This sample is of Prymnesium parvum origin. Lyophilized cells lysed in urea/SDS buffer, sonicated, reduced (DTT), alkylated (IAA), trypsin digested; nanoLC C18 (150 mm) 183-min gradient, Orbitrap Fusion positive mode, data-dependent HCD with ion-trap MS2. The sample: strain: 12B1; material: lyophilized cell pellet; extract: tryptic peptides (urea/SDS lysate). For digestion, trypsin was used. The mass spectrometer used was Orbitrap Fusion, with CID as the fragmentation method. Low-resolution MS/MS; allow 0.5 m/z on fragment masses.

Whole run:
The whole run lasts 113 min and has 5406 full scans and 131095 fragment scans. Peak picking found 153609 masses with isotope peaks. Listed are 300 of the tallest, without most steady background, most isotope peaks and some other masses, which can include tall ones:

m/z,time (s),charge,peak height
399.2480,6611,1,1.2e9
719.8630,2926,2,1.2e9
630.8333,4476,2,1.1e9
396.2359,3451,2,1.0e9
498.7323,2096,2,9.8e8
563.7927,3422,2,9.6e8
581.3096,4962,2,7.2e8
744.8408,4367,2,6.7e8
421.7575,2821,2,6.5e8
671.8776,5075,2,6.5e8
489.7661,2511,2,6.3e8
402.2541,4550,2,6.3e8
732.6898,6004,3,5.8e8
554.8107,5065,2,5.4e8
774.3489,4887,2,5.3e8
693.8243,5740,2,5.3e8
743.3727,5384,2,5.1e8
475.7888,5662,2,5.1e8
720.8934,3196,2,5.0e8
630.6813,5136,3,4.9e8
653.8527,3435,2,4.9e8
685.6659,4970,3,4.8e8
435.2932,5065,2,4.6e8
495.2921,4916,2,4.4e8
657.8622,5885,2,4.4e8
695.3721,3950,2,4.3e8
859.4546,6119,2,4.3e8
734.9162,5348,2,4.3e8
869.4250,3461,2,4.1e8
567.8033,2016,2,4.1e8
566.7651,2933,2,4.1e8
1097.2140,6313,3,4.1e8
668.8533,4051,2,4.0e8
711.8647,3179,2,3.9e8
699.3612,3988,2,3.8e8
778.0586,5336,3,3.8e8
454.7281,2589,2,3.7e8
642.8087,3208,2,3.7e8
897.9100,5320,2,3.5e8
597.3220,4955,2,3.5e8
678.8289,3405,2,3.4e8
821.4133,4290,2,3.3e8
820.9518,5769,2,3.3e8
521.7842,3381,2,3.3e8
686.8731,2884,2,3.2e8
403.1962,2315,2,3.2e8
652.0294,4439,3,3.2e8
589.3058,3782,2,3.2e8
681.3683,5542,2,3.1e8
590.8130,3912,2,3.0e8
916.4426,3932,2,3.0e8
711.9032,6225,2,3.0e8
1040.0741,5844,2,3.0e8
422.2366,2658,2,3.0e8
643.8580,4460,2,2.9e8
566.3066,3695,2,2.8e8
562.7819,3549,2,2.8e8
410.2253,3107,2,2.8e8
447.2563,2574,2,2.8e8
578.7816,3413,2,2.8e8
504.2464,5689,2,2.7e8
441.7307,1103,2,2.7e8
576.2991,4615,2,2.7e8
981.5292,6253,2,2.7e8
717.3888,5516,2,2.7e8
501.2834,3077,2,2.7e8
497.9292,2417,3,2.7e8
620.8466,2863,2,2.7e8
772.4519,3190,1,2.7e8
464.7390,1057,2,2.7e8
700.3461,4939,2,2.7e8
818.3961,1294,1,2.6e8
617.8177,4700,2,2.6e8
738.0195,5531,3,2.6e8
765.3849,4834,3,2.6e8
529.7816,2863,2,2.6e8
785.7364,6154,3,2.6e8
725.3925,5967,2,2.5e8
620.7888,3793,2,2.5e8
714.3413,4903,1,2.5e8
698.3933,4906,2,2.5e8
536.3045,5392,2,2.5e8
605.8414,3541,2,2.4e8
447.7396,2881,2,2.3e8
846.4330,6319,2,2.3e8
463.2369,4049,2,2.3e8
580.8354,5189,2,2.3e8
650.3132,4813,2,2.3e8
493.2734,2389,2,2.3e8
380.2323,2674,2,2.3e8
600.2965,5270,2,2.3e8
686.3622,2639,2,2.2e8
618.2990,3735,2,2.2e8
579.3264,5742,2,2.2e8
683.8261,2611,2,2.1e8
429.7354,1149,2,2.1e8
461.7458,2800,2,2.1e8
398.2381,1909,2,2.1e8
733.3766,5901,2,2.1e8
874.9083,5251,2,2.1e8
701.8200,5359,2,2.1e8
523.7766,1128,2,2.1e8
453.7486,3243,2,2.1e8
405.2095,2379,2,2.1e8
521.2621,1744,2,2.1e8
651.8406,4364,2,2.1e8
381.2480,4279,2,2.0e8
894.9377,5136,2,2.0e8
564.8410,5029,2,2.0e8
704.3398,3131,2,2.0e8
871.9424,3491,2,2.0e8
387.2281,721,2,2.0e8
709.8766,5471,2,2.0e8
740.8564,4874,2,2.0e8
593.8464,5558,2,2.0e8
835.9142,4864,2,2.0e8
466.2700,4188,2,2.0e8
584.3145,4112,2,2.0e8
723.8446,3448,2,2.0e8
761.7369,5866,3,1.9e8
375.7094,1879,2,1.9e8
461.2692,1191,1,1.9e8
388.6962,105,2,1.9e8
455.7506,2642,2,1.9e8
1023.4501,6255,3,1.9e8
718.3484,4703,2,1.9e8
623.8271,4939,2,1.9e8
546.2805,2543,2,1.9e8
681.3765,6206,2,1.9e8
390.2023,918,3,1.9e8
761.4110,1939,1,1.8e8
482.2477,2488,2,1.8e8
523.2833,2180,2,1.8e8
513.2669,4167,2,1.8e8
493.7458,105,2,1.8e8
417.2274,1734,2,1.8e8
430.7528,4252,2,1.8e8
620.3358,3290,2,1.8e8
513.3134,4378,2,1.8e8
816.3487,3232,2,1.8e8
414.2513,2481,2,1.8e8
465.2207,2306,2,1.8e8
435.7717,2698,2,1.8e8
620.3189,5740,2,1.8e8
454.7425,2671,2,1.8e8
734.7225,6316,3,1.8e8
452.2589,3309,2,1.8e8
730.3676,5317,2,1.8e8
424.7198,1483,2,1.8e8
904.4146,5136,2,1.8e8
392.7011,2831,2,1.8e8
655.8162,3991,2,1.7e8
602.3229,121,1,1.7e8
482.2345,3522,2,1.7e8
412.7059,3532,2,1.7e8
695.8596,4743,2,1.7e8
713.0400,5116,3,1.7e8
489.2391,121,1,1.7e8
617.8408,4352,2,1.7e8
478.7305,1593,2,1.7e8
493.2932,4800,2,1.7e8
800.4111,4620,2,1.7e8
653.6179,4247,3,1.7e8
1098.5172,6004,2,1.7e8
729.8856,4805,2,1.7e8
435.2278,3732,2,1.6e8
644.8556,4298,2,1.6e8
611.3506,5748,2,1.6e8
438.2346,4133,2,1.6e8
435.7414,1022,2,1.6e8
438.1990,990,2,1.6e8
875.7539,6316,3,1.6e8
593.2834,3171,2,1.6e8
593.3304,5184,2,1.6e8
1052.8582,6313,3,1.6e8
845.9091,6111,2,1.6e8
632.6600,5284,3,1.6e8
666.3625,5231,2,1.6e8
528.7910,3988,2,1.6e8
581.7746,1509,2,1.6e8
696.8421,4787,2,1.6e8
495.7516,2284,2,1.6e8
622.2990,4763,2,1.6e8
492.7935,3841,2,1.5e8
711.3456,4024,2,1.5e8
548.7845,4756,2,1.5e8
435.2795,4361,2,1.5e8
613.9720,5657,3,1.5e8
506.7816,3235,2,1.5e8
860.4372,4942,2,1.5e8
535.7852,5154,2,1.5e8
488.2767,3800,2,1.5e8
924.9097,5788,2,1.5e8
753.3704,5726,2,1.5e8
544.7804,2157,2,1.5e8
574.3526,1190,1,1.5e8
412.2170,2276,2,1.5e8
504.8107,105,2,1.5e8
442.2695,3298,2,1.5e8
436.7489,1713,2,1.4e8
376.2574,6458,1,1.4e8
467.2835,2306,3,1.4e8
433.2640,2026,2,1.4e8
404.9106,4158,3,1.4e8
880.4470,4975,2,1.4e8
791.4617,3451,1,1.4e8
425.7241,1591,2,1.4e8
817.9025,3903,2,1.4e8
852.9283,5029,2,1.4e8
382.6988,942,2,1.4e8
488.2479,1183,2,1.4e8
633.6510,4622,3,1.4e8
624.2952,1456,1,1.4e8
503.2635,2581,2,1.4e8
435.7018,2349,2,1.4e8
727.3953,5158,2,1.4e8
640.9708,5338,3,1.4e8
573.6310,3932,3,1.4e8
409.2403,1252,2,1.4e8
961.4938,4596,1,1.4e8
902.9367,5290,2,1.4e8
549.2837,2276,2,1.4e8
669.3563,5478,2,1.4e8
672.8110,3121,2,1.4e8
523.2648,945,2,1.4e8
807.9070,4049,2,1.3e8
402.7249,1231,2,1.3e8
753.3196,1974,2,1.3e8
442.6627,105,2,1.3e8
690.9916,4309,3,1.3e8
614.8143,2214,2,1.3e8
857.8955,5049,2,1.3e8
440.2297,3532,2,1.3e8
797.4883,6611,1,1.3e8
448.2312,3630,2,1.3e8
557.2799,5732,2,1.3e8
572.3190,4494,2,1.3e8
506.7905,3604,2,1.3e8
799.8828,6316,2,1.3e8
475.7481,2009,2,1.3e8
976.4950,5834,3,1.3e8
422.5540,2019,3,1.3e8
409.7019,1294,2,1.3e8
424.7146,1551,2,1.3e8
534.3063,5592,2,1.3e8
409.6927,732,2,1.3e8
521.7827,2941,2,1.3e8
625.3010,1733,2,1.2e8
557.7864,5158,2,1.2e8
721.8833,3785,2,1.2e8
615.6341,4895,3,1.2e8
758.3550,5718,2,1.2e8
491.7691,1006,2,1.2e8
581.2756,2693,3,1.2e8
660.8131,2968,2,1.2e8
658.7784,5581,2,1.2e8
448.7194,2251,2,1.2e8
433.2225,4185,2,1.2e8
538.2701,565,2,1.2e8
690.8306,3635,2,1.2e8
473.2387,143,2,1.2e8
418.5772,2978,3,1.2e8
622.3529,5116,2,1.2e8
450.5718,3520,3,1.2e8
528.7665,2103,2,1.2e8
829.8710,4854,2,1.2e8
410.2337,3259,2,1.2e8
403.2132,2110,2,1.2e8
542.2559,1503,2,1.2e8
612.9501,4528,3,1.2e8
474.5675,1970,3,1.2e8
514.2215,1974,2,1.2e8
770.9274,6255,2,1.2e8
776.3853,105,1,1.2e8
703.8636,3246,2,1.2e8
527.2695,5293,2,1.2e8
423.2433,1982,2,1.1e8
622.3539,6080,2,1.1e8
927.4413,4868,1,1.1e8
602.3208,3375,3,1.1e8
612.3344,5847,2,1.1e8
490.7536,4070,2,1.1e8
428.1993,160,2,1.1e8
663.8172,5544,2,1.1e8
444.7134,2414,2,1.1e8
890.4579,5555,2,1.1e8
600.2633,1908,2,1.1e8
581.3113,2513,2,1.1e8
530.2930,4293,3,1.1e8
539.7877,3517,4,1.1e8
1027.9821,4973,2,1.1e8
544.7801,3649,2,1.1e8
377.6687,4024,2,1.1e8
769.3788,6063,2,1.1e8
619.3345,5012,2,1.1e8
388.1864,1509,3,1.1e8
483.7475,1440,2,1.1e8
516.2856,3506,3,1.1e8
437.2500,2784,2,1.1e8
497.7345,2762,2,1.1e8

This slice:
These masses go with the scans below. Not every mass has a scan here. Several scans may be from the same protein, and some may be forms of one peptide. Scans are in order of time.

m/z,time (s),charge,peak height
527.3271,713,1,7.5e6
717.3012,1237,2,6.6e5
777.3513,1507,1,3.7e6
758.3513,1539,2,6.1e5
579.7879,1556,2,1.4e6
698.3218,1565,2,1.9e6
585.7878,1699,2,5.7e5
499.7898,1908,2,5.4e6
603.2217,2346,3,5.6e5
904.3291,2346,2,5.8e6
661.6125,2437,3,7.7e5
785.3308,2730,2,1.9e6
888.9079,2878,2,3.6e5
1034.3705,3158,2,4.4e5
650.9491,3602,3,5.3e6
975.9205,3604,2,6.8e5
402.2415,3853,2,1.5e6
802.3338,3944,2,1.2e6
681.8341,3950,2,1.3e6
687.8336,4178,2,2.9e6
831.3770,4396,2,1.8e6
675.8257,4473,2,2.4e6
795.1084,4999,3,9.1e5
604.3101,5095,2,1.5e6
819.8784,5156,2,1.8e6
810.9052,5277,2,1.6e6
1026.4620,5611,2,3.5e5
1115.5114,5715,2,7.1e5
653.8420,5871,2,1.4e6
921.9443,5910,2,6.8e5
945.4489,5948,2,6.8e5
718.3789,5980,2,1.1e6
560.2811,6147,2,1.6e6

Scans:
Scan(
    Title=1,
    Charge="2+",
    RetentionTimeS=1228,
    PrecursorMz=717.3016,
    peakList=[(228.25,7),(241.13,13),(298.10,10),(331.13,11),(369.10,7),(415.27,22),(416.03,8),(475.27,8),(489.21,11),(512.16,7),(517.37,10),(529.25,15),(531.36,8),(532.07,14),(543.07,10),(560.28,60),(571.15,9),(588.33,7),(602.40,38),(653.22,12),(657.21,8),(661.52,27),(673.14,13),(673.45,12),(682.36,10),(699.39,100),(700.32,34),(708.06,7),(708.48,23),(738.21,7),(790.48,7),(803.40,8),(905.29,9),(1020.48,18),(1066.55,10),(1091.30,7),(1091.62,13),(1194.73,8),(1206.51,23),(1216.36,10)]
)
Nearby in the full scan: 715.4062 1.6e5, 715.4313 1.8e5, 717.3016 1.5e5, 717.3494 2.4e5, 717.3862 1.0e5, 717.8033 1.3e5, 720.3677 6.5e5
Putative peptide: LNDADDEEGGAEAK [0.99]
Peak assignments:
m/z 228.25: b2
m/z 331.13: y7++
m/z 475.27: y5
m/z 512.16: b5-NH3
m/z 529.25: b5
m/z 532.07: y6
m/z 661.52: y7
m/z 708.48: p-H2O++
m/z 790.48: y8
m/z 905.29: y9
m/z 1020.48: y10
m/z 1091.62: y11
m/z 1206.51: y12
m/z 1216.36: b12

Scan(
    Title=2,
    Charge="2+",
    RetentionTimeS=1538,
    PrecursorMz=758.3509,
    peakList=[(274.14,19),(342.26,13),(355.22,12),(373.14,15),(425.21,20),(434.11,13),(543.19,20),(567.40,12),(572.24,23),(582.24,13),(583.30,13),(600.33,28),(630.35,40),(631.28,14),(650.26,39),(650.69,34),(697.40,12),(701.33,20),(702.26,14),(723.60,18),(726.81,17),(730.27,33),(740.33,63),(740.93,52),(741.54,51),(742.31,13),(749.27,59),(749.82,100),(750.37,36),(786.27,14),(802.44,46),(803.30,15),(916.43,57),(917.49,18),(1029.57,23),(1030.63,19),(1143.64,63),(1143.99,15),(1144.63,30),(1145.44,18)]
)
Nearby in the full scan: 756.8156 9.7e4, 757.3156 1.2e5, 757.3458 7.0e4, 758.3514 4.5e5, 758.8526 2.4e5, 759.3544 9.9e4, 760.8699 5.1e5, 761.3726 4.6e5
Putative peptide: SEGVNLNTASGDHSK [0.99]
Peak assignments:
m/z 274.14: b3
m/z 342.26: y7-H2O++
m/z 355.22: b4-H2O
m/z 373.14: b4
m/z 543.19: y5
m/z 572.24: a6 or y11++
m/z 582.24: b6-H2O
m/z 583.30: b6-NH3
m/z 600.33: b6
m/z 630.35: y6
m/z 631.28: y6 M+1
m/z 650.26: y13++
m/z 697.40: b7-NH3
m/z 701.33: y7
m/z 749.82: p-H2O++
m/z 802.44: y8
m/z 803.30: y8 M+1
m/z 916.43: y9
m/z 917.49: y9 M+1
m/z 1029.57: y10
m/z 1030.63: y10 M+1
m/z 1143.64: y11

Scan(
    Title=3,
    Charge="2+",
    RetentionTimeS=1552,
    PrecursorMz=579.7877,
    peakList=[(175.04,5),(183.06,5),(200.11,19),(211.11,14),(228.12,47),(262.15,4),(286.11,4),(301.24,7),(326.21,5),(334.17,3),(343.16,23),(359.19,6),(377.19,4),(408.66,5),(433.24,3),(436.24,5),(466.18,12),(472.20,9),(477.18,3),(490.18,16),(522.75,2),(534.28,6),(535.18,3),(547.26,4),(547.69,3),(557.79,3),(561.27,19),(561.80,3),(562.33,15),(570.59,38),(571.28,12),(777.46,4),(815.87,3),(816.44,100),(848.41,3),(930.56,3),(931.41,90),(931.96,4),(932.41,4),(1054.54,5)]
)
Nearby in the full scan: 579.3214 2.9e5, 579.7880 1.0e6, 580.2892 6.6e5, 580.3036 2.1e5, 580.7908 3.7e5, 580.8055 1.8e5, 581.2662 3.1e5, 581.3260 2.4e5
Putative peptide: NLDPNAGGSSVK [0.90]
Peak assignments:
m/z 200.11: a2
m/z 211.11: b2-NH3
m/z 228.12: b2
m/z 326.21: b3-NH3
m/z 343.16: b3
m/z 408.66: y9++
m/z 466.18: y10++
m/z 477.18: y5
m/z 522.75: y11++
m/z 534.28: y6
m/z 535.18: y6 M+1
m/z 570.59: p-H2O++
m/z 816.44: y9
m/z 931.41: y10

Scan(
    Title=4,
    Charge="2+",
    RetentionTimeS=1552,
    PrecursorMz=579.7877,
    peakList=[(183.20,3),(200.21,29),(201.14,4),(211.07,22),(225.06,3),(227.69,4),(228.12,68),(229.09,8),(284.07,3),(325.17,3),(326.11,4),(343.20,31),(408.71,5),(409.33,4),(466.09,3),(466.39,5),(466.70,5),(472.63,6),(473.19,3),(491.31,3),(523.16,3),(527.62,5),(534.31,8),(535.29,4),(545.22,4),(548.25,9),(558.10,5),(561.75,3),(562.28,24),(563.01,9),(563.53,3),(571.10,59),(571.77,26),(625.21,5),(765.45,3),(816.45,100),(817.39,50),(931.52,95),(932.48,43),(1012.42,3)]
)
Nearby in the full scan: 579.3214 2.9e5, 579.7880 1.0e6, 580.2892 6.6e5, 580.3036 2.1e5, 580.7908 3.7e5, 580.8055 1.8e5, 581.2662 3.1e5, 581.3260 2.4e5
Same precursor as scan 3 and at about the same time. The peaks in common include scan 3's b2, b3, y6, y9, y9++, y10 and y10++.
Putative peptide: NLDPNAGGSSVK [0.90]
Peak assignments:
m/z 200.21: a2
m/z 211.07: b2-NH3
m/z 228.12: b2
m/z 325.17: b3-H2O
m/z 326.11: b3-NH3
m/z 343.20: b3
m/z 408.71: y9++
m/z 466.39: y10++
m/z 534.31: y6
m/z 571.10: p-H2O++
m/z 571.77: p-NH3++
m/z 625.21: b6
m/z 816.45: y9
m/z 817.39: y9 M+1
m/z 931.52: y10
m/z 932.48: y10 M+1
m/z 1012.42: b11

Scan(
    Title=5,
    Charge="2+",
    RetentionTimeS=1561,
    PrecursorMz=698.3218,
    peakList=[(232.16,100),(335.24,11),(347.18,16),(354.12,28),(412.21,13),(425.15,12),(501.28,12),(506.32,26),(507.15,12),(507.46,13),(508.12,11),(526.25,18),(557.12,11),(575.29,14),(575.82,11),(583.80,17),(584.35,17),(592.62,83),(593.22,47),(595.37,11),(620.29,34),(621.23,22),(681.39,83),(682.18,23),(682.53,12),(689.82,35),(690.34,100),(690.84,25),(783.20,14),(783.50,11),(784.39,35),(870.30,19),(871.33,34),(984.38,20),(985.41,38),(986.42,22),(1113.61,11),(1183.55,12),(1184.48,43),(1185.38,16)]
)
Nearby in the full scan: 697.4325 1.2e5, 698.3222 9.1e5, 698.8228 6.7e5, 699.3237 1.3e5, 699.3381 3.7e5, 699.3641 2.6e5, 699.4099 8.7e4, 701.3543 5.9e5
Putative peptide: VIAQNSYNGNC(+57.02)R [0.99]
Peak assignments:
m/z 335.24: y2
m/z 412.21: b4
m/z 506.32: y4
m/z 526.25: b5
m/z 592.62: y10++
m/z 595.37: b6-H2O
m/z 620.29: y5
m/z 783.20: y6
m/z 870.30: y7
m/z 984.38: y8
m/z 1183.55: y10

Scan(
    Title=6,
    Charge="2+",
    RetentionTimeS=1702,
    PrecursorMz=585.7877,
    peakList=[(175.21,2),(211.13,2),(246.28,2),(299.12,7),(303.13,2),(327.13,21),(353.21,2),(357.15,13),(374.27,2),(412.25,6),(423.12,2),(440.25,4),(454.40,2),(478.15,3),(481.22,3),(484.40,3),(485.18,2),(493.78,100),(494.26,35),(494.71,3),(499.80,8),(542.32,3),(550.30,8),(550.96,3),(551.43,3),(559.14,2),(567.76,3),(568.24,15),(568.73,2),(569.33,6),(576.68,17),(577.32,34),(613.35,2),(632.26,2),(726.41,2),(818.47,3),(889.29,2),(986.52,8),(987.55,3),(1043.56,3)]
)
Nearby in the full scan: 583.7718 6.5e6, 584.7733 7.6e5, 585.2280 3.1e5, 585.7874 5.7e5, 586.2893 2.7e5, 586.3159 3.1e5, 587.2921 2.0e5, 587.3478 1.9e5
Putative peptide: ALPAGAQEEER [0.99]
Peak assignments:
m/z 175.21: y1
m/z 353.21: b4
m/z 481.22: b6
m/z 493.78: y9++
m/z 550.30: y10++
m/z 576.68: p-H2O++
m/z 818.47: y7
m/z 986.52: y9
m/z 987.55: y9 M+1

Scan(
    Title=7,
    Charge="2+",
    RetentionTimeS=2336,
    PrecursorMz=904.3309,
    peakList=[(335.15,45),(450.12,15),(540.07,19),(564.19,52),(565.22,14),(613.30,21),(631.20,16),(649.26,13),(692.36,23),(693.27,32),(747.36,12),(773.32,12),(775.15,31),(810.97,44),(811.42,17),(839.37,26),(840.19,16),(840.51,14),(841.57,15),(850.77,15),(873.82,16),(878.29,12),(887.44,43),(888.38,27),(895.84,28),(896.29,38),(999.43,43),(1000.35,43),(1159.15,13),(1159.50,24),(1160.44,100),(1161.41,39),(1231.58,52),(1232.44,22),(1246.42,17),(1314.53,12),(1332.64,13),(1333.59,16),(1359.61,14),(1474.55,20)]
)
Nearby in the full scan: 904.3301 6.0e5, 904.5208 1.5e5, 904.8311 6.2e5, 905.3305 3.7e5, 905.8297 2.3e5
Putative peptide: TSAGC(+57.02)TAC(+57.02)C(+57.02)FQNDC(+57.02)R [0.99]
Peak assignments:
m/z 335.15: y2
m/z 450.12: y3
m/z 564.19: y4
m/z 565.22: y4 M+1
m/z 631.20: b7-H2O
m/z 649.26: b7
m/z 692.36: y5
m/z 775.15: y12++
m/z 839.37: y6
m/z 840.19: y6 M+1
m/z 896.29: p-NH3++
m/z 999.43: y7
m/z 1159.50: y8
m/z 1314.53: y10-NH3
m/z 1474.55: y11-NH3

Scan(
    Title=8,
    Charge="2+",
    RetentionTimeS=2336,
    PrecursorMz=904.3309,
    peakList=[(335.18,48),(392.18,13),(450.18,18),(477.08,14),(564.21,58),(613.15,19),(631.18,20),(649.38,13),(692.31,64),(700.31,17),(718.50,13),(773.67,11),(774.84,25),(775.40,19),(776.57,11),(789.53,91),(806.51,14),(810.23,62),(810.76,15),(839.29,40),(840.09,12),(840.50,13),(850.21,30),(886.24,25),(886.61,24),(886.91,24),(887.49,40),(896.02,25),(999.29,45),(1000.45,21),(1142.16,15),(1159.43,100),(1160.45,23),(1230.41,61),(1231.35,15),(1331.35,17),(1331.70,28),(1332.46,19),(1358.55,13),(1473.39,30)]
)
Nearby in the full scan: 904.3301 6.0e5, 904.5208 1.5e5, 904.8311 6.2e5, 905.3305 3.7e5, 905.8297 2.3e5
Same precursor as scan 7 and at about the same time. The peaks in common include that scan's y2, y3, y4, y5, y6, y7, y8 and y12++.
Putative peptide: TSAGC(+57.02)TAC(+57.02)C(+57.02)FQNDC(+57.02)R [0.99]
Peak assignments:
m/z 335.18: y2
m/z 450.18: y3
m/z 477.08: b5
m/z 564.21: y4
m/z 631.18: b7-H2O
m/z 649.38: b7
m/z 692.31: y5
m/z 774.84: y12++
m/z 810.23: y13++
m/z 839.29: y6
m/z 840.09: y6 M+1
m/z 999.29: y7
m/z 1000.45: y7 M+1
m/z 1159.43: y8
m/z 1160.45: y8 M+1
m/z 1230.41: y9
m/z 1231.35: y9 M+1
m/z 1331.35: y10
m/z 1358.55: b12

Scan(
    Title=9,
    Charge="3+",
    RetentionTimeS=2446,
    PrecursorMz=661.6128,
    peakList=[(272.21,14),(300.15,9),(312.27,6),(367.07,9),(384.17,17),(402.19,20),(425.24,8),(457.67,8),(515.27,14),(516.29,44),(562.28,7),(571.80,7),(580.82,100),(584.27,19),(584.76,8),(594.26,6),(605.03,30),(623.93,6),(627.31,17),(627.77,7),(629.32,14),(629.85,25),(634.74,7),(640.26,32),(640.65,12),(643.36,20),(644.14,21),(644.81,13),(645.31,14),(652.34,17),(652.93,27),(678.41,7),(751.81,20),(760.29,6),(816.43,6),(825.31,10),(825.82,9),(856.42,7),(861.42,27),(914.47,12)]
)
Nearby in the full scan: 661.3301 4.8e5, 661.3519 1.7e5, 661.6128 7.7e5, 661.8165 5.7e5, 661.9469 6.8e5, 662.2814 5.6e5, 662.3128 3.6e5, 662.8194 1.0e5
Putative peptide: LGYM(+15.99)M(+15.99)TSPGVC(+57.02)C(+57.02)GQHPR [0.90]
Peak assignments:
m/z 272.21: y2
m/z 584.27: y10++
m/z 594.26: y5
m/z 605.03: y15+++
m/z 627.77: y11++
m/z 678.41: y12++
m/z 751.81: y13++
m/z 825.31: y14++
m/z 856.42: b15++
m/z 914.47: y7

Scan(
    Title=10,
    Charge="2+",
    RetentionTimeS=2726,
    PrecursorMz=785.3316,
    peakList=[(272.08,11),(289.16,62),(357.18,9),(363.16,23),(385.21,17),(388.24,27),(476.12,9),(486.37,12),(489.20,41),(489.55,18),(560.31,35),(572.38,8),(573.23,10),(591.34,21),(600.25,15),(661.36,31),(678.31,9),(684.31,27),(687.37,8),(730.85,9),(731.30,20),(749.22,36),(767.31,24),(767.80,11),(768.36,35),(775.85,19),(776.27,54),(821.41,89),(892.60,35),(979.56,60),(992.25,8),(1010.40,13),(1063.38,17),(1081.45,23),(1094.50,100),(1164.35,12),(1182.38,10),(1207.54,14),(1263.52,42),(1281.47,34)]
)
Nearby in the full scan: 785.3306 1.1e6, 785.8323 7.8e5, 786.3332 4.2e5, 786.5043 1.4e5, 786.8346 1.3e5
Putative peptide: SDC(+57.02)IDSAC(+57.02)TATVGGR [0.99]
Peak assignments:
m/z 272.08: y3-NH3
m/z 289.16: y3
m/z 363.16: b3
m/z 388.24: y4
m/z 476.12: b4
m/z 489.20: y5
m/z 560.31: y6
m/z 573.23: b5-H2O
m/z 591.34: b5
m/z 661.36: y7
m/z 678.31: b6
m/z 684.31: y13++
m/z 731.30: b7-H2O
m/z 749.22: b7
m/z 776.27: p-H2O++
m/z 821.41: y8
m/z 892.60: y9
m/z 979.56: y10
m/z 992.25: b9-H2O
m/z 1010.40: b9
m/z 1063.38: b10-H2O
m/z 1081.45: b10
m/z 1094.50: y11
m/z 1164.35: b11-H2O
m/z 1182.38: b11
m/z 1207.54: y12
m/z 1263.52: b12-H2O
m/z 1281.47: b12

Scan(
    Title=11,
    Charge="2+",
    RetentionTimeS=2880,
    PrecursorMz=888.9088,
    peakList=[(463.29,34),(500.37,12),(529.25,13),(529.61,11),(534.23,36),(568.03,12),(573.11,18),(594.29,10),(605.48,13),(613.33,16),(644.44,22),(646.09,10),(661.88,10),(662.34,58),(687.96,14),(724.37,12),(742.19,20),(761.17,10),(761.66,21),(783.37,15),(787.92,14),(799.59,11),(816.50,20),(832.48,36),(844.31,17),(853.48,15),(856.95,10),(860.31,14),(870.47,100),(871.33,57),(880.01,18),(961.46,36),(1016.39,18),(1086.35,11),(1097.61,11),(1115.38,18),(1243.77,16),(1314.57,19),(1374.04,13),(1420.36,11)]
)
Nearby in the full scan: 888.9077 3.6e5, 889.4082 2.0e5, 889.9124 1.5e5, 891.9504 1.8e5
Putative peptide: AITASEGDAEAVQAC(+57.02)QR [0.99]
Peak assignments:
m/z 463.29: y3
m/z 534.23: y4
m/z 573.11: b6
m/z 644.44: y5-H2O
m/z 662.34: y5
m/z 761.17: y6
m/z 816.50: b9
m/z 832.48: y7
m/z 853.48: y16++
m/z 880.01: p-H2O++
m/z 961.46: y8
m/z 1016.39: b11
m/z 1097.61: b12-H2O
m/z 1115.38: b12
m/z 1243.77: b13
m/z 1314.57: b14

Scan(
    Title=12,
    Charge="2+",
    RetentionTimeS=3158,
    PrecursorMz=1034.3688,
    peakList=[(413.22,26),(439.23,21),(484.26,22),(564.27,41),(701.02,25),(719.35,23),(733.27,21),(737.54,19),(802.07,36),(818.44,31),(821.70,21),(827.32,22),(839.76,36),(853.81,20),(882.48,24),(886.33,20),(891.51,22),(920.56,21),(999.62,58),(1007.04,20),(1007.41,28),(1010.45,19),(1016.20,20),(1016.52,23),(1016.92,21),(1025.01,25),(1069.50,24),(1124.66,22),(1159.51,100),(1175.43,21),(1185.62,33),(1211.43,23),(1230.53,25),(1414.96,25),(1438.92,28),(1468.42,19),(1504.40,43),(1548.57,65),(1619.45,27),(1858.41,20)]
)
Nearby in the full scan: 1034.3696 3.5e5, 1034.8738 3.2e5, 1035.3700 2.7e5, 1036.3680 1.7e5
Against scan 7, this peptide measures about 260.08 Da heavier. Recurring here: scan 7's y4, y6, y7 and y8.
Putative peptide: EMTSAGC(+57.02)TAC(+57.02)C(+57.02)FQNDC(+57.02)R [0.99]
Peak assignments:
m/z 564.27: y4
m/z 719.35: b7-H2O
m/z 737.54: b7 or y11-H2O++
m/z 839.76: y6
m/z 853.81: y14++
m/z 891.51: b9-H2O
m/z 999.62: y7
m/z 1069.50: b10
m/z 1159.51: y8
m/z 1211.43: b11-H2O
m/z 1230.53: y9
m/z 1504.40: b13
m/z 1548.57: y12
m/z 1619.45: y13

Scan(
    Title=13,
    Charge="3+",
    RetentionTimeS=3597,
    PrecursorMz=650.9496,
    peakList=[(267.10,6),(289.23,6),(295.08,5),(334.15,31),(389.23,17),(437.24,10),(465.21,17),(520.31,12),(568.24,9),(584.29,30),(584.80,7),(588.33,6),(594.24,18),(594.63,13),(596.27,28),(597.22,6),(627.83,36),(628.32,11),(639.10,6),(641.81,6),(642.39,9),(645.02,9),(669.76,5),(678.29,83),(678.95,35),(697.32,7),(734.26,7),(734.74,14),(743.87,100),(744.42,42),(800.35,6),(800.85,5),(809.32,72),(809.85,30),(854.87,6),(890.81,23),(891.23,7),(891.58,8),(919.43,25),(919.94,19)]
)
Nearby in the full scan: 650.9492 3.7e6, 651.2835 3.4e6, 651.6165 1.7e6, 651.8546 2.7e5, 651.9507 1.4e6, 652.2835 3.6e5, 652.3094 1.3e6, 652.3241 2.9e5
Against scan 9, the neutral mass is about 31.99 Da lighter. Recurring here: that scan's y5, y10++, y11++ and y12++. Moved by the same mass, divided by the ion's charge: scan 9's y14++ to 809.32, y15+++ to 594.63.
Putative peptide: LGYMMTSPGVC(+57.02)C(+57.02)GQHPR [0.99]
Peak assignments:
m/z 334.15: b3
m/z 437.24: a4
m/z 465.21: b4
m/z 520.31: y4-NH3
m/z 568.24: a5
m/z 584.29: y10++
m/z 594.24: y5
m/z 594.63: y15+++
m/z 596.27: b5
m/z 597.22: b5 M+1
m/z 627.83: y11++
m/z 645.02: p-H2O+++
m/z 678.29: y12++
m/z 697.32: b6
m/z 743.87: y13++
m/z 800.35: y14-H2O++
m/z 809.32: y14++
m/z 890.81: y15++
m/z 919.43: y16++

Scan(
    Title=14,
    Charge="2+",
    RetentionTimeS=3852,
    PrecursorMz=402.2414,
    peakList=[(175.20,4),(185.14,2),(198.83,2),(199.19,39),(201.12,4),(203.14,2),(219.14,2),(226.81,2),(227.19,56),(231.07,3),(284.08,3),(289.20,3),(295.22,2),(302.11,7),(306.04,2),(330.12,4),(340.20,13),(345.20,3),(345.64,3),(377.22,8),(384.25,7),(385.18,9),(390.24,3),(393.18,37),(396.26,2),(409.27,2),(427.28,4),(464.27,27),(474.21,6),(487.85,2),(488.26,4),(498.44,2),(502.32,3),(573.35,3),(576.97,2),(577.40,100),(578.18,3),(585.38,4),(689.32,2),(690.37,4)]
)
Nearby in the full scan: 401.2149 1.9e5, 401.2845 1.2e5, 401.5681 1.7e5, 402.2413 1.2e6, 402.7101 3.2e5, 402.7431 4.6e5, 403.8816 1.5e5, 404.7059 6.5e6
Putative peptide: LLLSAMR [0.99]
Peak assignments:
m/z 175.20: y1
m/z 199.19: a2
m/z 227.19: b2
m/z 340.20: b3
m/z 377.22: y3
m/z 393.18: p-H2O++
m/z 409.27: b4-H2O
m/z 427.28: b4
m/z 464.27: y4
m/z 498.44: b5
m/z 577.40: y5
m/z 690.37: y6

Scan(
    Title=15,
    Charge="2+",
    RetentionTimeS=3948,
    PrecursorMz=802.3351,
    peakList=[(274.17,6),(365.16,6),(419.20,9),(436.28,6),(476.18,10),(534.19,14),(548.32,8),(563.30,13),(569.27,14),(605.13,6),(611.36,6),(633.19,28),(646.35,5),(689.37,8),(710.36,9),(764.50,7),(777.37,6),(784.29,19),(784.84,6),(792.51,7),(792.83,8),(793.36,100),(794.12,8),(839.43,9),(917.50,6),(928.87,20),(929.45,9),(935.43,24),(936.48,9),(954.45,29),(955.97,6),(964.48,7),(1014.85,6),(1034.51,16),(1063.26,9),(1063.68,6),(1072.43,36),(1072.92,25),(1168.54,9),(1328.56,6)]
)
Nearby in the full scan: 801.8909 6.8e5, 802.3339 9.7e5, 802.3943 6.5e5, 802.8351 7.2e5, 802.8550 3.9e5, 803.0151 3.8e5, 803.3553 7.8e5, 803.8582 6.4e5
Putative peptide: QFC(+57.02)DVDEFSGTGGGK [0.99]
Peak assignments:
m/z 419.20: y5 or b3-NH3
m/z 436.28: b3
m/z 476.18: y6
m/z 534.19: b4-NH3
m/z 563.30: y7
m/z 633.19: b5-NH3
m/z 710.36: y8
m/z 793.36: p-H2O++
m/z 839.43: y9
m/z 954.45: y10
m/z 1168.54: y12
m/z 1328.56: y13

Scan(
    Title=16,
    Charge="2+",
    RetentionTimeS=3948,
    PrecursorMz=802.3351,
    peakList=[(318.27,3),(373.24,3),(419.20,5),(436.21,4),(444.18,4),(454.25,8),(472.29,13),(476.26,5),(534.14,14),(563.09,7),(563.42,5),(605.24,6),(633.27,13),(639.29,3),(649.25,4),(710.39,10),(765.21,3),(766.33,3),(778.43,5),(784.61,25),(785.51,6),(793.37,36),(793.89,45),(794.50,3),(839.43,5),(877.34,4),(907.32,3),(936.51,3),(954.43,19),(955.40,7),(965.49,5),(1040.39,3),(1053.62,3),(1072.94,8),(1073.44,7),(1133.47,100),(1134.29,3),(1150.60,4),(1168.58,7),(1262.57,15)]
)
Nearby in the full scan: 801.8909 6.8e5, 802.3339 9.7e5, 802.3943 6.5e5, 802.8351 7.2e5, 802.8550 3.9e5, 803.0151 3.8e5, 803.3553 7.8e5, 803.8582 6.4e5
The same precursor as scan 15 and at about the same time. Recurring here: that scan's b3, y6, y7, y8, y9, y10 and y12.
Putative peptide: QFC(+57.02)DVDEFSGTGGGK [0.99]
Peak assignments:
m/z 318.27: y4
m/z 436.21: b3
m/z 476.26: y6
m/z 534.14: b4-NH3
m/z 563.42: y7
m/z 633.27: b5-NH3
m/z 710.39: y8
m/z 765.21: b6
m/z 793.37: p-H2O++
m/z 839.43: y9
m/z 877.34: b7-NH3
m/z 936.51: y10-H2O
m/z 954.43: y10
m/z 955.40: y10 M+1
m/z 1053.62: y11
m/z 1150.60: y12-H2O
m/z 1168.58: y12

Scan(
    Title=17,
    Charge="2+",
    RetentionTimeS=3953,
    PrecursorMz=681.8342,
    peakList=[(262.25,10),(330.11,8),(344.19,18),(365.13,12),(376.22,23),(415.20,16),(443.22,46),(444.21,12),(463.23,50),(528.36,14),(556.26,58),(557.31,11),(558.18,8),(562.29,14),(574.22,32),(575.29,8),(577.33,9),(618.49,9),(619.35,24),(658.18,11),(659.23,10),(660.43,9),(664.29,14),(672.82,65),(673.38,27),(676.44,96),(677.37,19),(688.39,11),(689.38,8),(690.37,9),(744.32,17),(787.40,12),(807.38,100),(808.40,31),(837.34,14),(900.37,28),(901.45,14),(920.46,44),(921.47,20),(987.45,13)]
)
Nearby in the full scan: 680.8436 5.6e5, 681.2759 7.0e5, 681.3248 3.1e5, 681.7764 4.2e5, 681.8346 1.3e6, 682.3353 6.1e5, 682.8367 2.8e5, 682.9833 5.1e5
Putative peptide: IDDVIMGGVSNSR [0.99]
Peak assignments:
m/z 262.25: y2
m/z 344.19: b3
m/z 376.22: y3
m/z 415.20: a4
m/z 443.22: b4
m/z 444.21: b4 M+1
m/z 463.23: y4
m/z 528.36: a5
m/z 556.26: b5
m/z 557.31: b5 M+1
m/z 562.29: y5
m/z 619.35: y6
m/z 672.82: p-H2O++
m/z 676.44: y7
m/z 677.37: y7 M+1
m/z 744.32: b7
m/z 807.38: y8
m/z 808.40: y8 M+1
m/z 900.37: b9
m/z 901.45: b9 M+1
m/z 920.46: y9
m/z 921.47: y9 M+1
m/z 987.45: b10

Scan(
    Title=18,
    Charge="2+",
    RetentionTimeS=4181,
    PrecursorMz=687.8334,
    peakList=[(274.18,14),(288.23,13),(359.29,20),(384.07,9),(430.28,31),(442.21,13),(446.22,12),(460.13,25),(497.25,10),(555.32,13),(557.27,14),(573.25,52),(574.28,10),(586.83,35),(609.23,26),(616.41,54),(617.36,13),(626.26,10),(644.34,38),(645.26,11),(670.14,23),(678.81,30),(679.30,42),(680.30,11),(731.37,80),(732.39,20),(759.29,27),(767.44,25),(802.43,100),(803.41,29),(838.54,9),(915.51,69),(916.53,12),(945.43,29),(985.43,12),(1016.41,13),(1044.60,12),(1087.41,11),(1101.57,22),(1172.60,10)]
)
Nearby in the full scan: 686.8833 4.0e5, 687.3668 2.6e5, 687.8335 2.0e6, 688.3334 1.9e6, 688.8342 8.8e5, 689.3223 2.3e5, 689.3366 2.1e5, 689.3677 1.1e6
Putative peptide: MAAGELADGEAALR [0.99]
Peak assignments:
m/z 274.18: b3
m/z 288.23: y2
m/z 359.29: y3
m/z 430.28: y4
m/z 442.21: b5-H2O
m/z 460.13: b5
m/z 555.32: b6-H2O
m/z 573.25: b6
m/z 574.28: b6 M+1
m/z 586.83: y12++
m/z 616.41: y6
m/z 617.36: y6 M+1
m/z 626.26: b7-H2O
m/z 644.34: b7
m/z 645.26: b7 M+1
m/z 678.81: p-H2O++
m/z 731.37: y7
m/z 732.39: y7 M+1
m/z 759.29: b8
m/z 802.43: y8
m/z 803.41: y8 M+1
m/z 915.51: y9
m/z 916.53: y9 M+1
m/z 945.43: b10
m/z 1016.41: b11
m/z 1044.60: y10
m/z 1087.41: b12
m/z 1101.57: y11
m/z 1172.60: y12

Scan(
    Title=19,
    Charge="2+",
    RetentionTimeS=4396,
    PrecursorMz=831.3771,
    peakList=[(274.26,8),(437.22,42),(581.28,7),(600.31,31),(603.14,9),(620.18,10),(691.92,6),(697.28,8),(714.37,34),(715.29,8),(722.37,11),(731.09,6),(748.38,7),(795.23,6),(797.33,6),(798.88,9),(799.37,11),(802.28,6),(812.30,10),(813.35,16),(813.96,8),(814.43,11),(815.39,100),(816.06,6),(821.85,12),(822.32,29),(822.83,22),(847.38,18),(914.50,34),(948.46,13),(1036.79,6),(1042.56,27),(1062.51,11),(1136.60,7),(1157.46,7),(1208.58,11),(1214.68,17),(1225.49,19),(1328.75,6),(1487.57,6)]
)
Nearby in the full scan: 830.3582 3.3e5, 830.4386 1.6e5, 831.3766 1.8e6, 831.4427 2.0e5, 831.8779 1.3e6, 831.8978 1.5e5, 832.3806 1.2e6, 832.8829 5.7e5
Putative peptide: AFDNGDQVTNYYVR [0.99]
Peak assignments:
m/z 274.26: y2
m/z 437.22: y3
m/z 600.31: y4
m/z 603.14: b6-NH3
m/z 620.18: b6
m/z 697.28: y5-NH3
m/z 714.37: y5
m/z 715.29: y5 M+1
m/z 722.37: y12++
m/z 748.38: b7
m/z 797.33: y6-H2O
m/z 815.39: y6
m/z 822.32: p-H2O++
m/z 847.38: b8
m/z 914.50: y7
m/z 948.46: b9
m/z 1042.56: y8
m/z 1062.51: b10
m/z 1157.46: y9
m/z 1208.58: b11-NH3
m/z 1214.68: y10
m/z 1225.49: b11
m/z 1328.75: y11
m/z 1487.57: b13

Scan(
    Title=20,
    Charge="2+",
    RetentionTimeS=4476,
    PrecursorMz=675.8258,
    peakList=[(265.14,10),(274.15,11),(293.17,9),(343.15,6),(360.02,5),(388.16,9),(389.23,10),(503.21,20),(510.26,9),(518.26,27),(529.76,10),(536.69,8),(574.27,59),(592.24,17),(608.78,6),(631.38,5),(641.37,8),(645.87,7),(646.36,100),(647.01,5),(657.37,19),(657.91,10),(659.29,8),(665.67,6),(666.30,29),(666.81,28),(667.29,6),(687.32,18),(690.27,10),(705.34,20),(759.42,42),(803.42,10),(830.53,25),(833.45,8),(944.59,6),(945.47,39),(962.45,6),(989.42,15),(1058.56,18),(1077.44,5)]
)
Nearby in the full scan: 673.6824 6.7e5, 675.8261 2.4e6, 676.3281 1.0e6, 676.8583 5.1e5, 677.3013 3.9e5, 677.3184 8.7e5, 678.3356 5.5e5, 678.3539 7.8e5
Putative peptide: EYIDAIQEDVR [0.99]
Peak assignments:
m/z 265.14: a2
m/z 274.15: y2
m/z 293.17: b2
m/z 388.16: b3-H2O
m/z 389.23: y3
m/z 503.21: b4-H2O
m/z 518.26: y4
m/z 529.76: y9++
m/z 574.27: b5-H2O
m/z 592.24: b5
m/z 646.36: y5
m/z 666.81: p-H2O++
m/z 687.32: b6-H2O
m/z 705.34: b6
m/z 759.42: y6
m/z 830.53: y7
m/z 833.45: b7
m/z 944.59: b8-H2O
m/z 945.47: y8
m/z 962.45: b8
m/z 1058.56: y9
m/z 1077.44: b9

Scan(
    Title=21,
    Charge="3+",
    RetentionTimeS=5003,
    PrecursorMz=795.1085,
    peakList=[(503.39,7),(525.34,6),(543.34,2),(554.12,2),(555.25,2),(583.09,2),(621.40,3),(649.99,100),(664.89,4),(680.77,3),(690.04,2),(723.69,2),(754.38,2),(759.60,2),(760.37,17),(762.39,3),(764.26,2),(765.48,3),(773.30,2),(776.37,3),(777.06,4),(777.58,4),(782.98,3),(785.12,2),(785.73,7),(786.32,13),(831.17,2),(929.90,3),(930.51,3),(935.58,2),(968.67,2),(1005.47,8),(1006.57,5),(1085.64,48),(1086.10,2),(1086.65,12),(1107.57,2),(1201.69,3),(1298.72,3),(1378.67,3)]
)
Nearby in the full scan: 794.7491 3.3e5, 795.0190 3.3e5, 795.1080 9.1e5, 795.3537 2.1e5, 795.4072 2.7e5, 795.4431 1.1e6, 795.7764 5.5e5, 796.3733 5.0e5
Putative peptide: SLTTSASKPLVPPVPNTAQVTFK [0.60]; else something unlisted [0.40]
Peak assignments:
m/z 503.39: y9++
m/z 649.99: y12++
m/z 690.04: b14++
m/z 760.37: y22-H2O+++ or y22-NH3+++
m/z 786.32: b16-H2O++
m/z 1005.47: y9
m/z 1006.57: y9 M+1
m/z 1085.64: b11
m/z 1201.69: y11
m/z 1298.72: y12
m/z 1378.67: b14

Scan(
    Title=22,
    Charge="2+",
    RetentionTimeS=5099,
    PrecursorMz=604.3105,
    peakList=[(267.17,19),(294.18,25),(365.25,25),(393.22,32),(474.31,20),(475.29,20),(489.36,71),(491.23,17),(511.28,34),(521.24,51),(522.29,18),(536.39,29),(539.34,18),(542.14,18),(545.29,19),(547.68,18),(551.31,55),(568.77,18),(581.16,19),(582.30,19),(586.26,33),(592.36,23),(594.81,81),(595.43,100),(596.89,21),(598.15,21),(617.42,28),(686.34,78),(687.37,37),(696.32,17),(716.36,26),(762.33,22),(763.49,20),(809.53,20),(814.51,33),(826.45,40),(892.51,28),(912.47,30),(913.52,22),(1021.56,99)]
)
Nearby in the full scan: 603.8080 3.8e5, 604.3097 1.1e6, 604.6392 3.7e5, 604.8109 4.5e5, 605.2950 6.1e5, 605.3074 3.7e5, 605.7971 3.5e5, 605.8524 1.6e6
Putative peptide: SVEENLELFK [0.98]
Peak assignments:
m/z 294.18: y2
m/z 511.28: y8++
m/z 536.39: y4
m/z 542.14: b5-NH3
m/z 595.43: p-H2O++
m/z 892.51: y7
m/z 1021.56: y8

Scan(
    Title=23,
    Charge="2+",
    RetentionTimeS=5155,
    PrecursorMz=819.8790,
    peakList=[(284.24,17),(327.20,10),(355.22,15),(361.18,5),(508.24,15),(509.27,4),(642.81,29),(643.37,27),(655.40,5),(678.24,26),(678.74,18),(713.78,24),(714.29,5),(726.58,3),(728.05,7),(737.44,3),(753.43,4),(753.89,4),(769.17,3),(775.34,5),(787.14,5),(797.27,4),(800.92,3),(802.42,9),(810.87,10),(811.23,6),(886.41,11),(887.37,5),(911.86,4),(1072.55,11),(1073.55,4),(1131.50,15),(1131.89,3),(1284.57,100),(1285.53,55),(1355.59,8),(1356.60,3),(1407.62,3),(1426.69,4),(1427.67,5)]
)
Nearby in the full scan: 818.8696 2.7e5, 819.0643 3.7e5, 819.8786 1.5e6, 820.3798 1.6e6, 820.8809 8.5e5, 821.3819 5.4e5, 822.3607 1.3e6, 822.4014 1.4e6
Putative peptide: LVAAPDGEC(+57.02)AFFEGR [0.99]
Peak assignments:
m/z 284.24: b3
m/z 327.20: a4
m/z 355.22: b4
m/z 361.18: y3
m/z 508.24: y4
m/z 509.27: y4 M+1
m/z 642.81: y11++
m/z 655.40: y5
m/z 678.24: y12++
m/z 713.78: y13++
m/z 726.58: y6
m/z 753.43: b8
m/z 810.87: p-H2O++
m/z 886.41: y7
m/z 887.37: y7 M+1
m/z 1072.55: y9
m/z 1073.55: y9 M+1
m/z 1131.50: b11
m/z 1284.57: y11
m/z 1285.53: y11 M+1
m/z 1355.59: y12
m/z 1356.60: y12 M+1
m/z 1407.62: b13
m/z 1426.69: y13

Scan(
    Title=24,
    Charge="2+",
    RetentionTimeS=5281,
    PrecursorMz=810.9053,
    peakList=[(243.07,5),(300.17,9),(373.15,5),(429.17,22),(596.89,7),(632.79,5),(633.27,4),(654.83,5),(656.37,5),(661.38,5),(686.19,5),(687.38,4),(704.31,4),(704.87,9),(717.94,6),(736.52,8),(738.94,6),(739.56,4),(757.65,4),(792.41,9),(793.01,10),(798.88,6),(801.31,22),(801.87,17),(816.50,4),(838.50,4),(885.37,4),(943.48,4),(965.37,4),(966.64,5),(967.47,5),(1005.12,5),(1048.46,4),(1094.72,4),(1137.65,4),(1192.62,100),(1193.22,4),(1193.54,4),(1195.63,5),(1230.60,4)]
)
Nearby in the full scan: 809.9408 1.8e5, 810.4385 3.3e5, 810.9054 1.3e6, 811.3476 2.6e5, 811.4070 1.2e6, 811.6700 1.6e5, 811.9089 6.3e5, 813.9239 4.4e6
Putative peptide: DALEPETEYSIVVR [0.99]
Peak assignments:
m/z 300.17: b3
m/z 373.15: y3
m/z 429.17: b4
m/z 596.89: y10++
m/z 661.38: y11++
m/z 717.94: y12++
m/z 736.52: y6
m/z 801.87: p-H2O++
m/z 885.37: b8
m/z 966.64: y8
m/z 1048.46: b9
m/z 1192.62: y10
m/z 1230.60: b11-H2O

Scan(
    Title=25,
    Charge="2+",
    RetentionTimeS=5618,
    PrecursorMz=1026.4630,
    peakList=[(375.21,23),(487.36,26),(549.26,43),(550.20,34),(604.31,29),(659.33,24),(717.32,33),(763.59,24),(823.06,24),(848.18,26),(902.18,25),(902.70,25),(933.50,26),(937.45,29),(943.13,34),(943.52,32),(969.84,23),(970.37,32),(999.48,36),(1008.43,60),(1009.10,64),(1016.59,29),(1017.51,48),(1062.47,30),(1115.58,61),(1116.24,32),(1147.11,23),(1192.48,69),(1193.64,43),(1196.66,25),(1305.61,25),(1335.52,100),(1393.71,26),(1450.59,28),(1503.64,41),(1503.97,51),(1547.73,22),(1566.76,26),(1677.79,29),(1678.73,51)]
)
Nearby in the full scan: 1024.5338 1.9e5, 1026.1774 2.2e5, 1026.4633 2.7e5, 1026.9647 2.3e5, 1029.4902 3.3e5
Putative peptide: LPYIDDGYVDENAPDPMK [0.90]
Peak assignments:
m/z 375.21: y3
m/z 487.36: b4
m/z 659.33: y12-H2O++
m/z 717.32: b6
m/z 937.45: b8
m/z 970.37: y17++
m/z 1016.59: y9
m/z 1017.51: p-H2O++
m/z 1115.58: y10
m/z 1335.52: y12
m/z 1450.59: y13
m/z 1547.73: y14-H2O
m/z 1677.79: b15
m/z 1678.73: y15

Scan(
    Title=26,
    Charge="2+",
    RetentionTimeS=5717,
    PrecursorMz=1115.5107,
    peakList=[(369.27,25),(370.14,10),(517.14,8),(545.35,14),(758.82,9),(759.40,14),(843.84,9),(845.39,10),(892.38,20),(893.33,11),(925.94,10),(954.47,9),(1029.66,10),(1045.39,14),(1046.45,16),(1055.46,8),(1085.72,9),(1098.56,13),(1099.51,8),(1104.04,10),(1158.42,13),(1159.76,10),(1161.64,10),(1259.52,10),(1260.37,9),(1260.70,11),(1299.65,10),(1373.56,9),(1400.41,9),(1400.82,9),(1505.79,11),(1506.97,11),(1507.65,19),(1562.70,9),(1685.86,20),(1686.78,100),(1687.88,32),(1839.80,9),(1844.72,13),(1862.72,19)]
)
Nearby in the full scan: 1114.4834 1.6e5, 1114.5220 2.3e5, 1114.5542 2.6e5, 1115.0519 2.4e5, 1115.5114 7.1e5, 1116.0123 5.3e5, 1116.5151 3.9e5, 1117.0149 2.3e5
Putative peptide: TDNDVPDTLTLNDFDANPPR [0.90]
Peak assignments:
m/z 369.27: y3
m/z 517.14: a5
m/z 545.35: b5
m/z 843.84: y15++
m/z 954.47: b9-NH3
m/z 1045.39: y9
m/z 1055.46: b10-NH3
m/z 1158.42: y10
m/z 1259.52: y11
m/z 1260.37: y11 M+1
m/z 1299.65: b12
m/z 1685.86: y15
m/z 1844.72: b17-NH3

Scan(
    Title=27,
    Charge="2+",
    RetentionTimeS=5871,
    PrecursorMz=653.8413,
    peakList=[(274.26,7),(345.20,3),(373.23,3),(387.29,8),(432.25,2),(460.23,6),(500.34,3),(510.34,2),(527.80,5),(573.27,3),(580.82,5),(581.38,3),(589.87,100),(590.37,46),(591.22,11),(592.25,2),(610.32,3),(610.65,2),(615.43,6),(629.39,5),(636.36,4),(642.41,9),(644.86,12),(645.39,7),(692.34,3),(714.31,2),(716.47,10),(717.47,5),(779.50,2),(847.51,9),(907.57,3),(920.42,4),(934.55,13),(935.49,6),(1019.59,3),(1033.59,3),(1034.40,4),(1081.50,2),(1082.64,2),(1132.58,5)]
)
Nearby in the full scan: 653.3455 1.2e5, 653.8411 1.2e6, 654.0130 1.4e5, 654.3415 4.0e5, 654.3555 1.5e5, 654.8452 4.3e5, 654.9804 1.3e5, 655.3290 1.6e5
Putative peptide: GAPFSMTDIIVR [0.99]
Peak assignments:
m/z 274.26: y2
m/z 345.20: a4
m/z 373.23: b4
m/z 387.29: y3
m/z 432.25: a5
m/z 460.23: b5
m/z 500.34: y4
m/z 573.27: b6-H2O
m/z 589.87: y10++
m/z 615.43: y5
m/z 644.86: p-H2O++
m/z 692.34: b7
m/z 716.47: y6
m/z 717.47: y6 M+1
m/z 847.51: y7
m/z 920.42: b9
m/z 934.55: y8
m/z 935.49: y8 M+1
m/z 1033.59: b10
m/z 1081.50: y9
m/z 1132.58: b11

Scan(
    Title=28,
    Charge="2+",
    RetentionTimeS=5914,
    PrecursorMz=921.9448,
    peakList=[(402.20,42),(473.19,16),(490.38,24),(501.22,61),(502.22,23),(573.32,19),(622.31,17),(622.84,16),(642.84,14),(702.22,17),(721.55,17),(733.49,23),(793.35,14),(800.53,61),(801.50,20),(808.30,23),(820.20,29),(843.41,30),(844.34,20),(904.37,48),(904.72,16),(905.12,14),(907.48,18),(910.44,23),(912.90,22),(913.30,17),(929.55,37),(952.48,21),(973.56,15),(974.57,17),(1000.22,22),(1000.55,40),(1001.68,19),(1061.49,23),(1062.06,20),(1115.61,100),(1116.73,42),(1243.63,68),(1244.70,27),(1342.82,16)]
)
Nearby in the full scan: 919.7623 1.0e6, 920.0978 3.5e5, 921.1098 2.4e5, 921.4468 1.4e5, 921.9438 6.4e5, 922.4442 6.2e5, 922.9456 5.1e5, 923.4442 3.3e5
Putative peptide: C(+39.99)EEVVKDAEGNVIELR [0.40]; else something unlisted [0.60]
Peak assignments:
m/z 402.20: b3
m/z 473.19: a4
m/z 501.22: b4
m/z 502.22: b4 M+1
m/z 622.31: y11++
m/z 721.55: y13++
m/z 800.53: y7
m/z 801.50: y7 M+1
m/z 843.41: b7
m/z 844.34: b7 M+1
m/z 912.90: p-H2O++
m/z 929.55: y8
m/z 1000.55: y9
m/z 1001.68: y9 M+1
m/z 1115.61: y10
m/z 1116.73: y10 M+1
m/z 1243.63: y11
m/z 1244.70: y11 M+1
m/z 1342.82: y12

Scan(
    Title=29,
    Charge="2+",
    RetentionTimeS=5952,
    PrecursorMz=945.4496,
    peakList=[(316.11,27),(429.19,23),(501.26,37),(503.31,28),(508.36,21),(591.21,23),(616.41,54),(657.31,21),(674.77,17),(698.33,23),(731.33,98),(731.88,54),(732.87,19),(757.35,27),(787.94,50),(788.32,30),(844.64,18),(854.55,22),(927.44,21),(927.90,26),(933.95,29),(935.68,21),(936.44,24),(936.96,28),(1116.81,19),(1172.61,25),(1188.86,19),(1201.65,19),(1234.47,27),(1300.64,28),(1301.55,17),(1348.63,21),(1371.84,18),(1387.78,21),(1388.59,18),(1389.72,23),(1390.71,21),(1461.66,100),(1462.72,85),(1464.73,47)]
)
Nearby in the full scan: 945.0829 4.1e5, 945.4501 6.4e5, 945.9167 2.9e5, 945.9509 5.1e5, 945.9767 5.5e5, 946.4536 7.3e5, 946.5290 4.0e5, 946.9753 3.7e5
Putative peptide: WELPYDNQEVIDNVR [0.90]
Peak assignments:
m/z 316.11: b2
m/z 429.19: b3
m/z 503.31: y4
m/z 508.36: b4-H2O
m/z 616.41: y5
m/z 698.33: y6-NH3
m/z 731.33: y12++
m/z 787.94: y13++
m/z 936.44: p-H2O++
m/z 1201.65: y10
m/z 1387.78: b11
m/z 1388.59: b11 M+1
m/z 1461.66: y12
m/z 1462.72: y12 M+1

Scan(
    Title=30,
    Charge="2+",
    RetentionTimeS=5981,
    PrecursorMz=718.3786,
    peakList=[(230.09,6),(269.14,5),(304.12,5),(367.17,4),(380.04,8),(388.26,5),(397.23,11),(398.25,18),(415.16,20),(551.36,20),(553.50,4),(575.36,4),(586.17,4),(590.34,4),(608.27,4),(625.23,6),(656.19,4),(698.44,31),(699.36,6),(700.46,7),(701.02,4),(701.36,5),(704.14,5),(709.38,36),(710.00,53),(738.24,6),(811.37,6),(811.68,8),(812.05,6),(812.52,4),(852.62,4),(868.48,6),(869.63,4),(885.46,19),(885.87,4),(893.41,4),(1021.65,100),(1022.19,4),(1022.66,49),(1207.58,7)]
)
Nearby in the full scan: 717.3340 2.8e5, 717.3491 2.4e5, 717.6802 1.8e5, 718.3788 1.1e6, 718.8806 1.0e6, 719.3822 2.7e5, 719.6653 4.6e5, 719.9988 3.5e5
Putative peptide: DNGQPLLFYQLK [0.99]
Peak assignments:
m/z 230.09: b2
m/z 269.14: b3-H2O
m/z 388.26: y3
m/z 397.23: b4-H2O
m/z 398.25: b4-NH3
m/z 415.16: b4
m/z 551.36: y4
m/z 575.36: y9++
m/z 608.27: b6-NH3
m/z 625.23: b6
m/z 698.44: y5
m/z 699.36: y5 M+1
m/z 709.38: p-H2O++
m/z 738.24: b7
m/z 811.68: y6
m/z 868.48: b8-NH3
m/z 869.63: b8-NH3 M+1
m/z 885.46: b8
m/z 1021.65: y8

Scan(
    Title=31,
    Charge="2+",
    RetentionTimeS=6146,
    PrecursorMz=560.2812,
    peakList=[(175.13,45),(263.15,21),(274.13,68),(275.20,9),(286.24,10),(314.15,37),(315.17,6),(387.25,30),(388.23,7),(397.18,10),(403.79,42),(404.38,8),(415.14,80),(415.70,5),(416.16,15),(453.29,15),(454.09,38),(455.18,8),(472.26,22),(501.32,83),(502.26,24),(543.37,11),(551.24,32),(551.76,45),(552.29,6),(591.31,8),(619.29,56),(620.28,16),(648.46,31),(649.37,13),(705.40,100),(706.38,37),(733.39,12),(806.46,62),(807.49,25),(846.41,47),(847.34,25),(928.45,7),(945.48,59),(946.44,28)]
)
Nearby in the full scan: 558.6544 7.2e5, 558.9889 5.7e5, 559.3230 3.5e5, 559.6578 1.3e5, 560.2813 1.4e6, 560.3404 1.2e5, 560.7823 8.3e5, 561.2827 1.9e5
Putative peptide: unassigned

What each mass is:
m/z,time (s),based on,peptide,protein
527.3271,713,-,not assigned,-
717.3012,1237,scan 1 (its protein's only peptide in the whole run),LNDADDEEGGAEAK,Transcription initiation factor IIF subunit alpha (A0AB34ILQ7) (rests on one peptide)
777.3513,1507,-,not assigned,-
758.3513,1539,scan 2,SEGVNLNTASGDHSK,Fibronectin type-III domain-containing protein (A0AB34JV90)
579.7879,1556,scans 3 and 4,NLDPNAGGSSVK,Fibronectin type-III domain-containing protein (A0AB34JV90)
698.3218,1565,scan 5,VIAQNSYNGNC(+57.02)R,Fibronectin type-III domain-containing protein (A0AB34JV90)
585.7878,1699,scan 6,ALPAGAQEEER,peptidylprolyl isomerase (A0AB34IWL3)
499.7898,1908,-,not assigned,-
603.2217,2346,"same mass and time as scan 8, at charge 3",TSAGC(+57.02)TAC(+57.02)C(+57.02)FQNDC(+57.02)R,Uncharacterized protein (A0AB34J4A6)
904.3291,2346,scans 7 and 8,TSAGC(+57.02)TAC(+57.02)C(+57.02)FQNDC(+57.02)R,Uncharacterized protein (A0AB34J4A6)
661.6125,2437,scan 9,LGYM(+15.99)M(+15.99)TSPGVC(+57.02)C(+57.02)GQHPR,Uncharacterized protein (A0AB34J4A6)
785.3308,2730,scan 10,SDC(+57.02)IDSAC(+57.02)TATVGGR,Fibronectin type-III domain-containing protein (A0AB34JV90)
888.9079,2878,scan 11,AITASEGDAEAVQAC(+57.02)QR,peptidylprolyl isomerase (A0AB34IWL3)
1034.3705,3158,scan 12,EMTSAGC(+57.02)TAC(+57.02)C(+57.02)FQNDC(+57.02)R,Uncharacterized protein (A0AB34J4A6)
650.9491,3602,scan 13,LGYMMTSPGVC(+57.02)C(+57.02)GQHPR,Uncharacterized protein (A0AB34J4A6)
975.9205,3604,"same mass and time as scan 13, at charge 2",LGYMMTSPGVC(+57.02)C(+57.02)GQHPR,Uncharacterized protein (A0AB34J4A6)
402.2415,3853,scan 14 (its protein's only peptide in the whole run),LLLSAMR,Large ribosomal subunit protein uL5 C-terminal domain-containing protein (A0AB34KCU9) (rests on one peptide)
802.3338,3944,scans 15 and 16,QFC(+57.02)DVDEFSGTGGGK,Fibronectin type-III domain-containing protein (A0AB34JV90)
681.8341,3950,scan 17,IDDVIMGGVSNSR,NADH:ubiquinone oxidoreductase intermediate-associated protein 30 domain-containing protein (A0AB34JPF3)
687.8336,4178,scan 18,MAAGELADGEAALR,glutamine--tRNA ligase (A0AB34JJC6)
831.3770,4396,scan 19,AFDNGDQVTNYYVR,Fibronectin type-III domain-containing protein (A0AB34JV90)
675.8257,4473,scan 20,EYIDAIQEDVR,glutamine--tRNA ligase (A0AB34JJC6)
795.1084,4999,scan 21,SLTTSASKPLVPPVPNTAQVTFK (uncertain),"Fibronectin type-III domain-containing protein (A0AB34JV90), if the peptide is right"
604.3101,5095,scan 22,SVEENLELFK,glutamine--tRNA ligase (A0AB34JJC6)
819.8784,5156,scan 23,LVAAPDGEC(+57.02)AFFEGR,NADH:ubiquinone oxidoreductase intermediate-associated protein 30 domain-containing protein (A0AB34JPF3)
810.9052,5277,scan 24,DALEPETEYSIVVR,Fibronectin type-III domain-containing protein (A0AB34JV90)
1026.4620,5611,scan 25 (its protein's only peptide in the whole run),LPYIDDGYVDENAPDPMK,Clathrin light chain (A0AB34J3E3) (rests on one peptide)
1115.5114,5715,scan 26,TDNDVPDTLTLNDFDANPPR,Fibronectin type-III domain-containing protein (A0AB34JV90)
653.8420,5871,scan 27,GAPFSMTDIIVR,Fibronectin type-III domain-containing protein (A0AB34JV90)
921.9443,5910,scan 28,C(+39.99)EEVVKDAEGNVIELR (only a guess),"glutamine--tRNA ligase (A0AB34JJC6), if the peptide is right"
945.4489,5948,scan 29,WELPYDNQEVIDNVR,Fibronectin type-III domain-containing protein (A0AB34JV90)
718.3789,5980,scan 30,DNGQPLLFYQLK,Fibronectin type-III domain-containing protein (A0AB34JV90)
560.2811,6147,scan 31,not assigned,-

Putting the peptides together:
- Scans 2, 3, 4, 5, 10, 15, 16, 19, 24, 26, 27, 29 and 30: 11 peptides of Fibronectin type-III domain-containing protein (AB1Y20_019659, A0AB34JV90). These scans cover residues 309-320, 703-716, 868-881, 1059-1073, 1191-1210, 1764-1775, 2223-2237, 2296-2307, 2914-2928, 3257-3271 and 3310-3321 of its 3334 residues. Scan 21 may belong here too.
- Scans 6 and 11: 2 peptides of peptidylprolyl isomerase (AB1Y20_004332, A0AB34IWL3). These scans cover residues 4-14 and 284-300 of its 363 residues.
- Scans 7, 8, 9, 12 and 13: 3 peptides of Uncharacterized protein (AB1Y20_006305, A0AB34J4A6). These scans cover residues 30-63 of its 232 residues.
- Scans 17 and 23: 2 peptides of NADH:ubiquinone oxidoreductase intermediate-associated protein 30 domain-containing protein (AB1Y20_017533, A0AB34JPF3). These scans cover residues 87-114 of its 387 residues.
- Scans 18, 20 and 22: 3 peptides of glutamine--tRNA ligase (AB1Y20_022378, A0AB34JJC6). These scans cover residues 185-195, 260-269 and 271-284 of its 669 residues. Scan 28 may belong here too.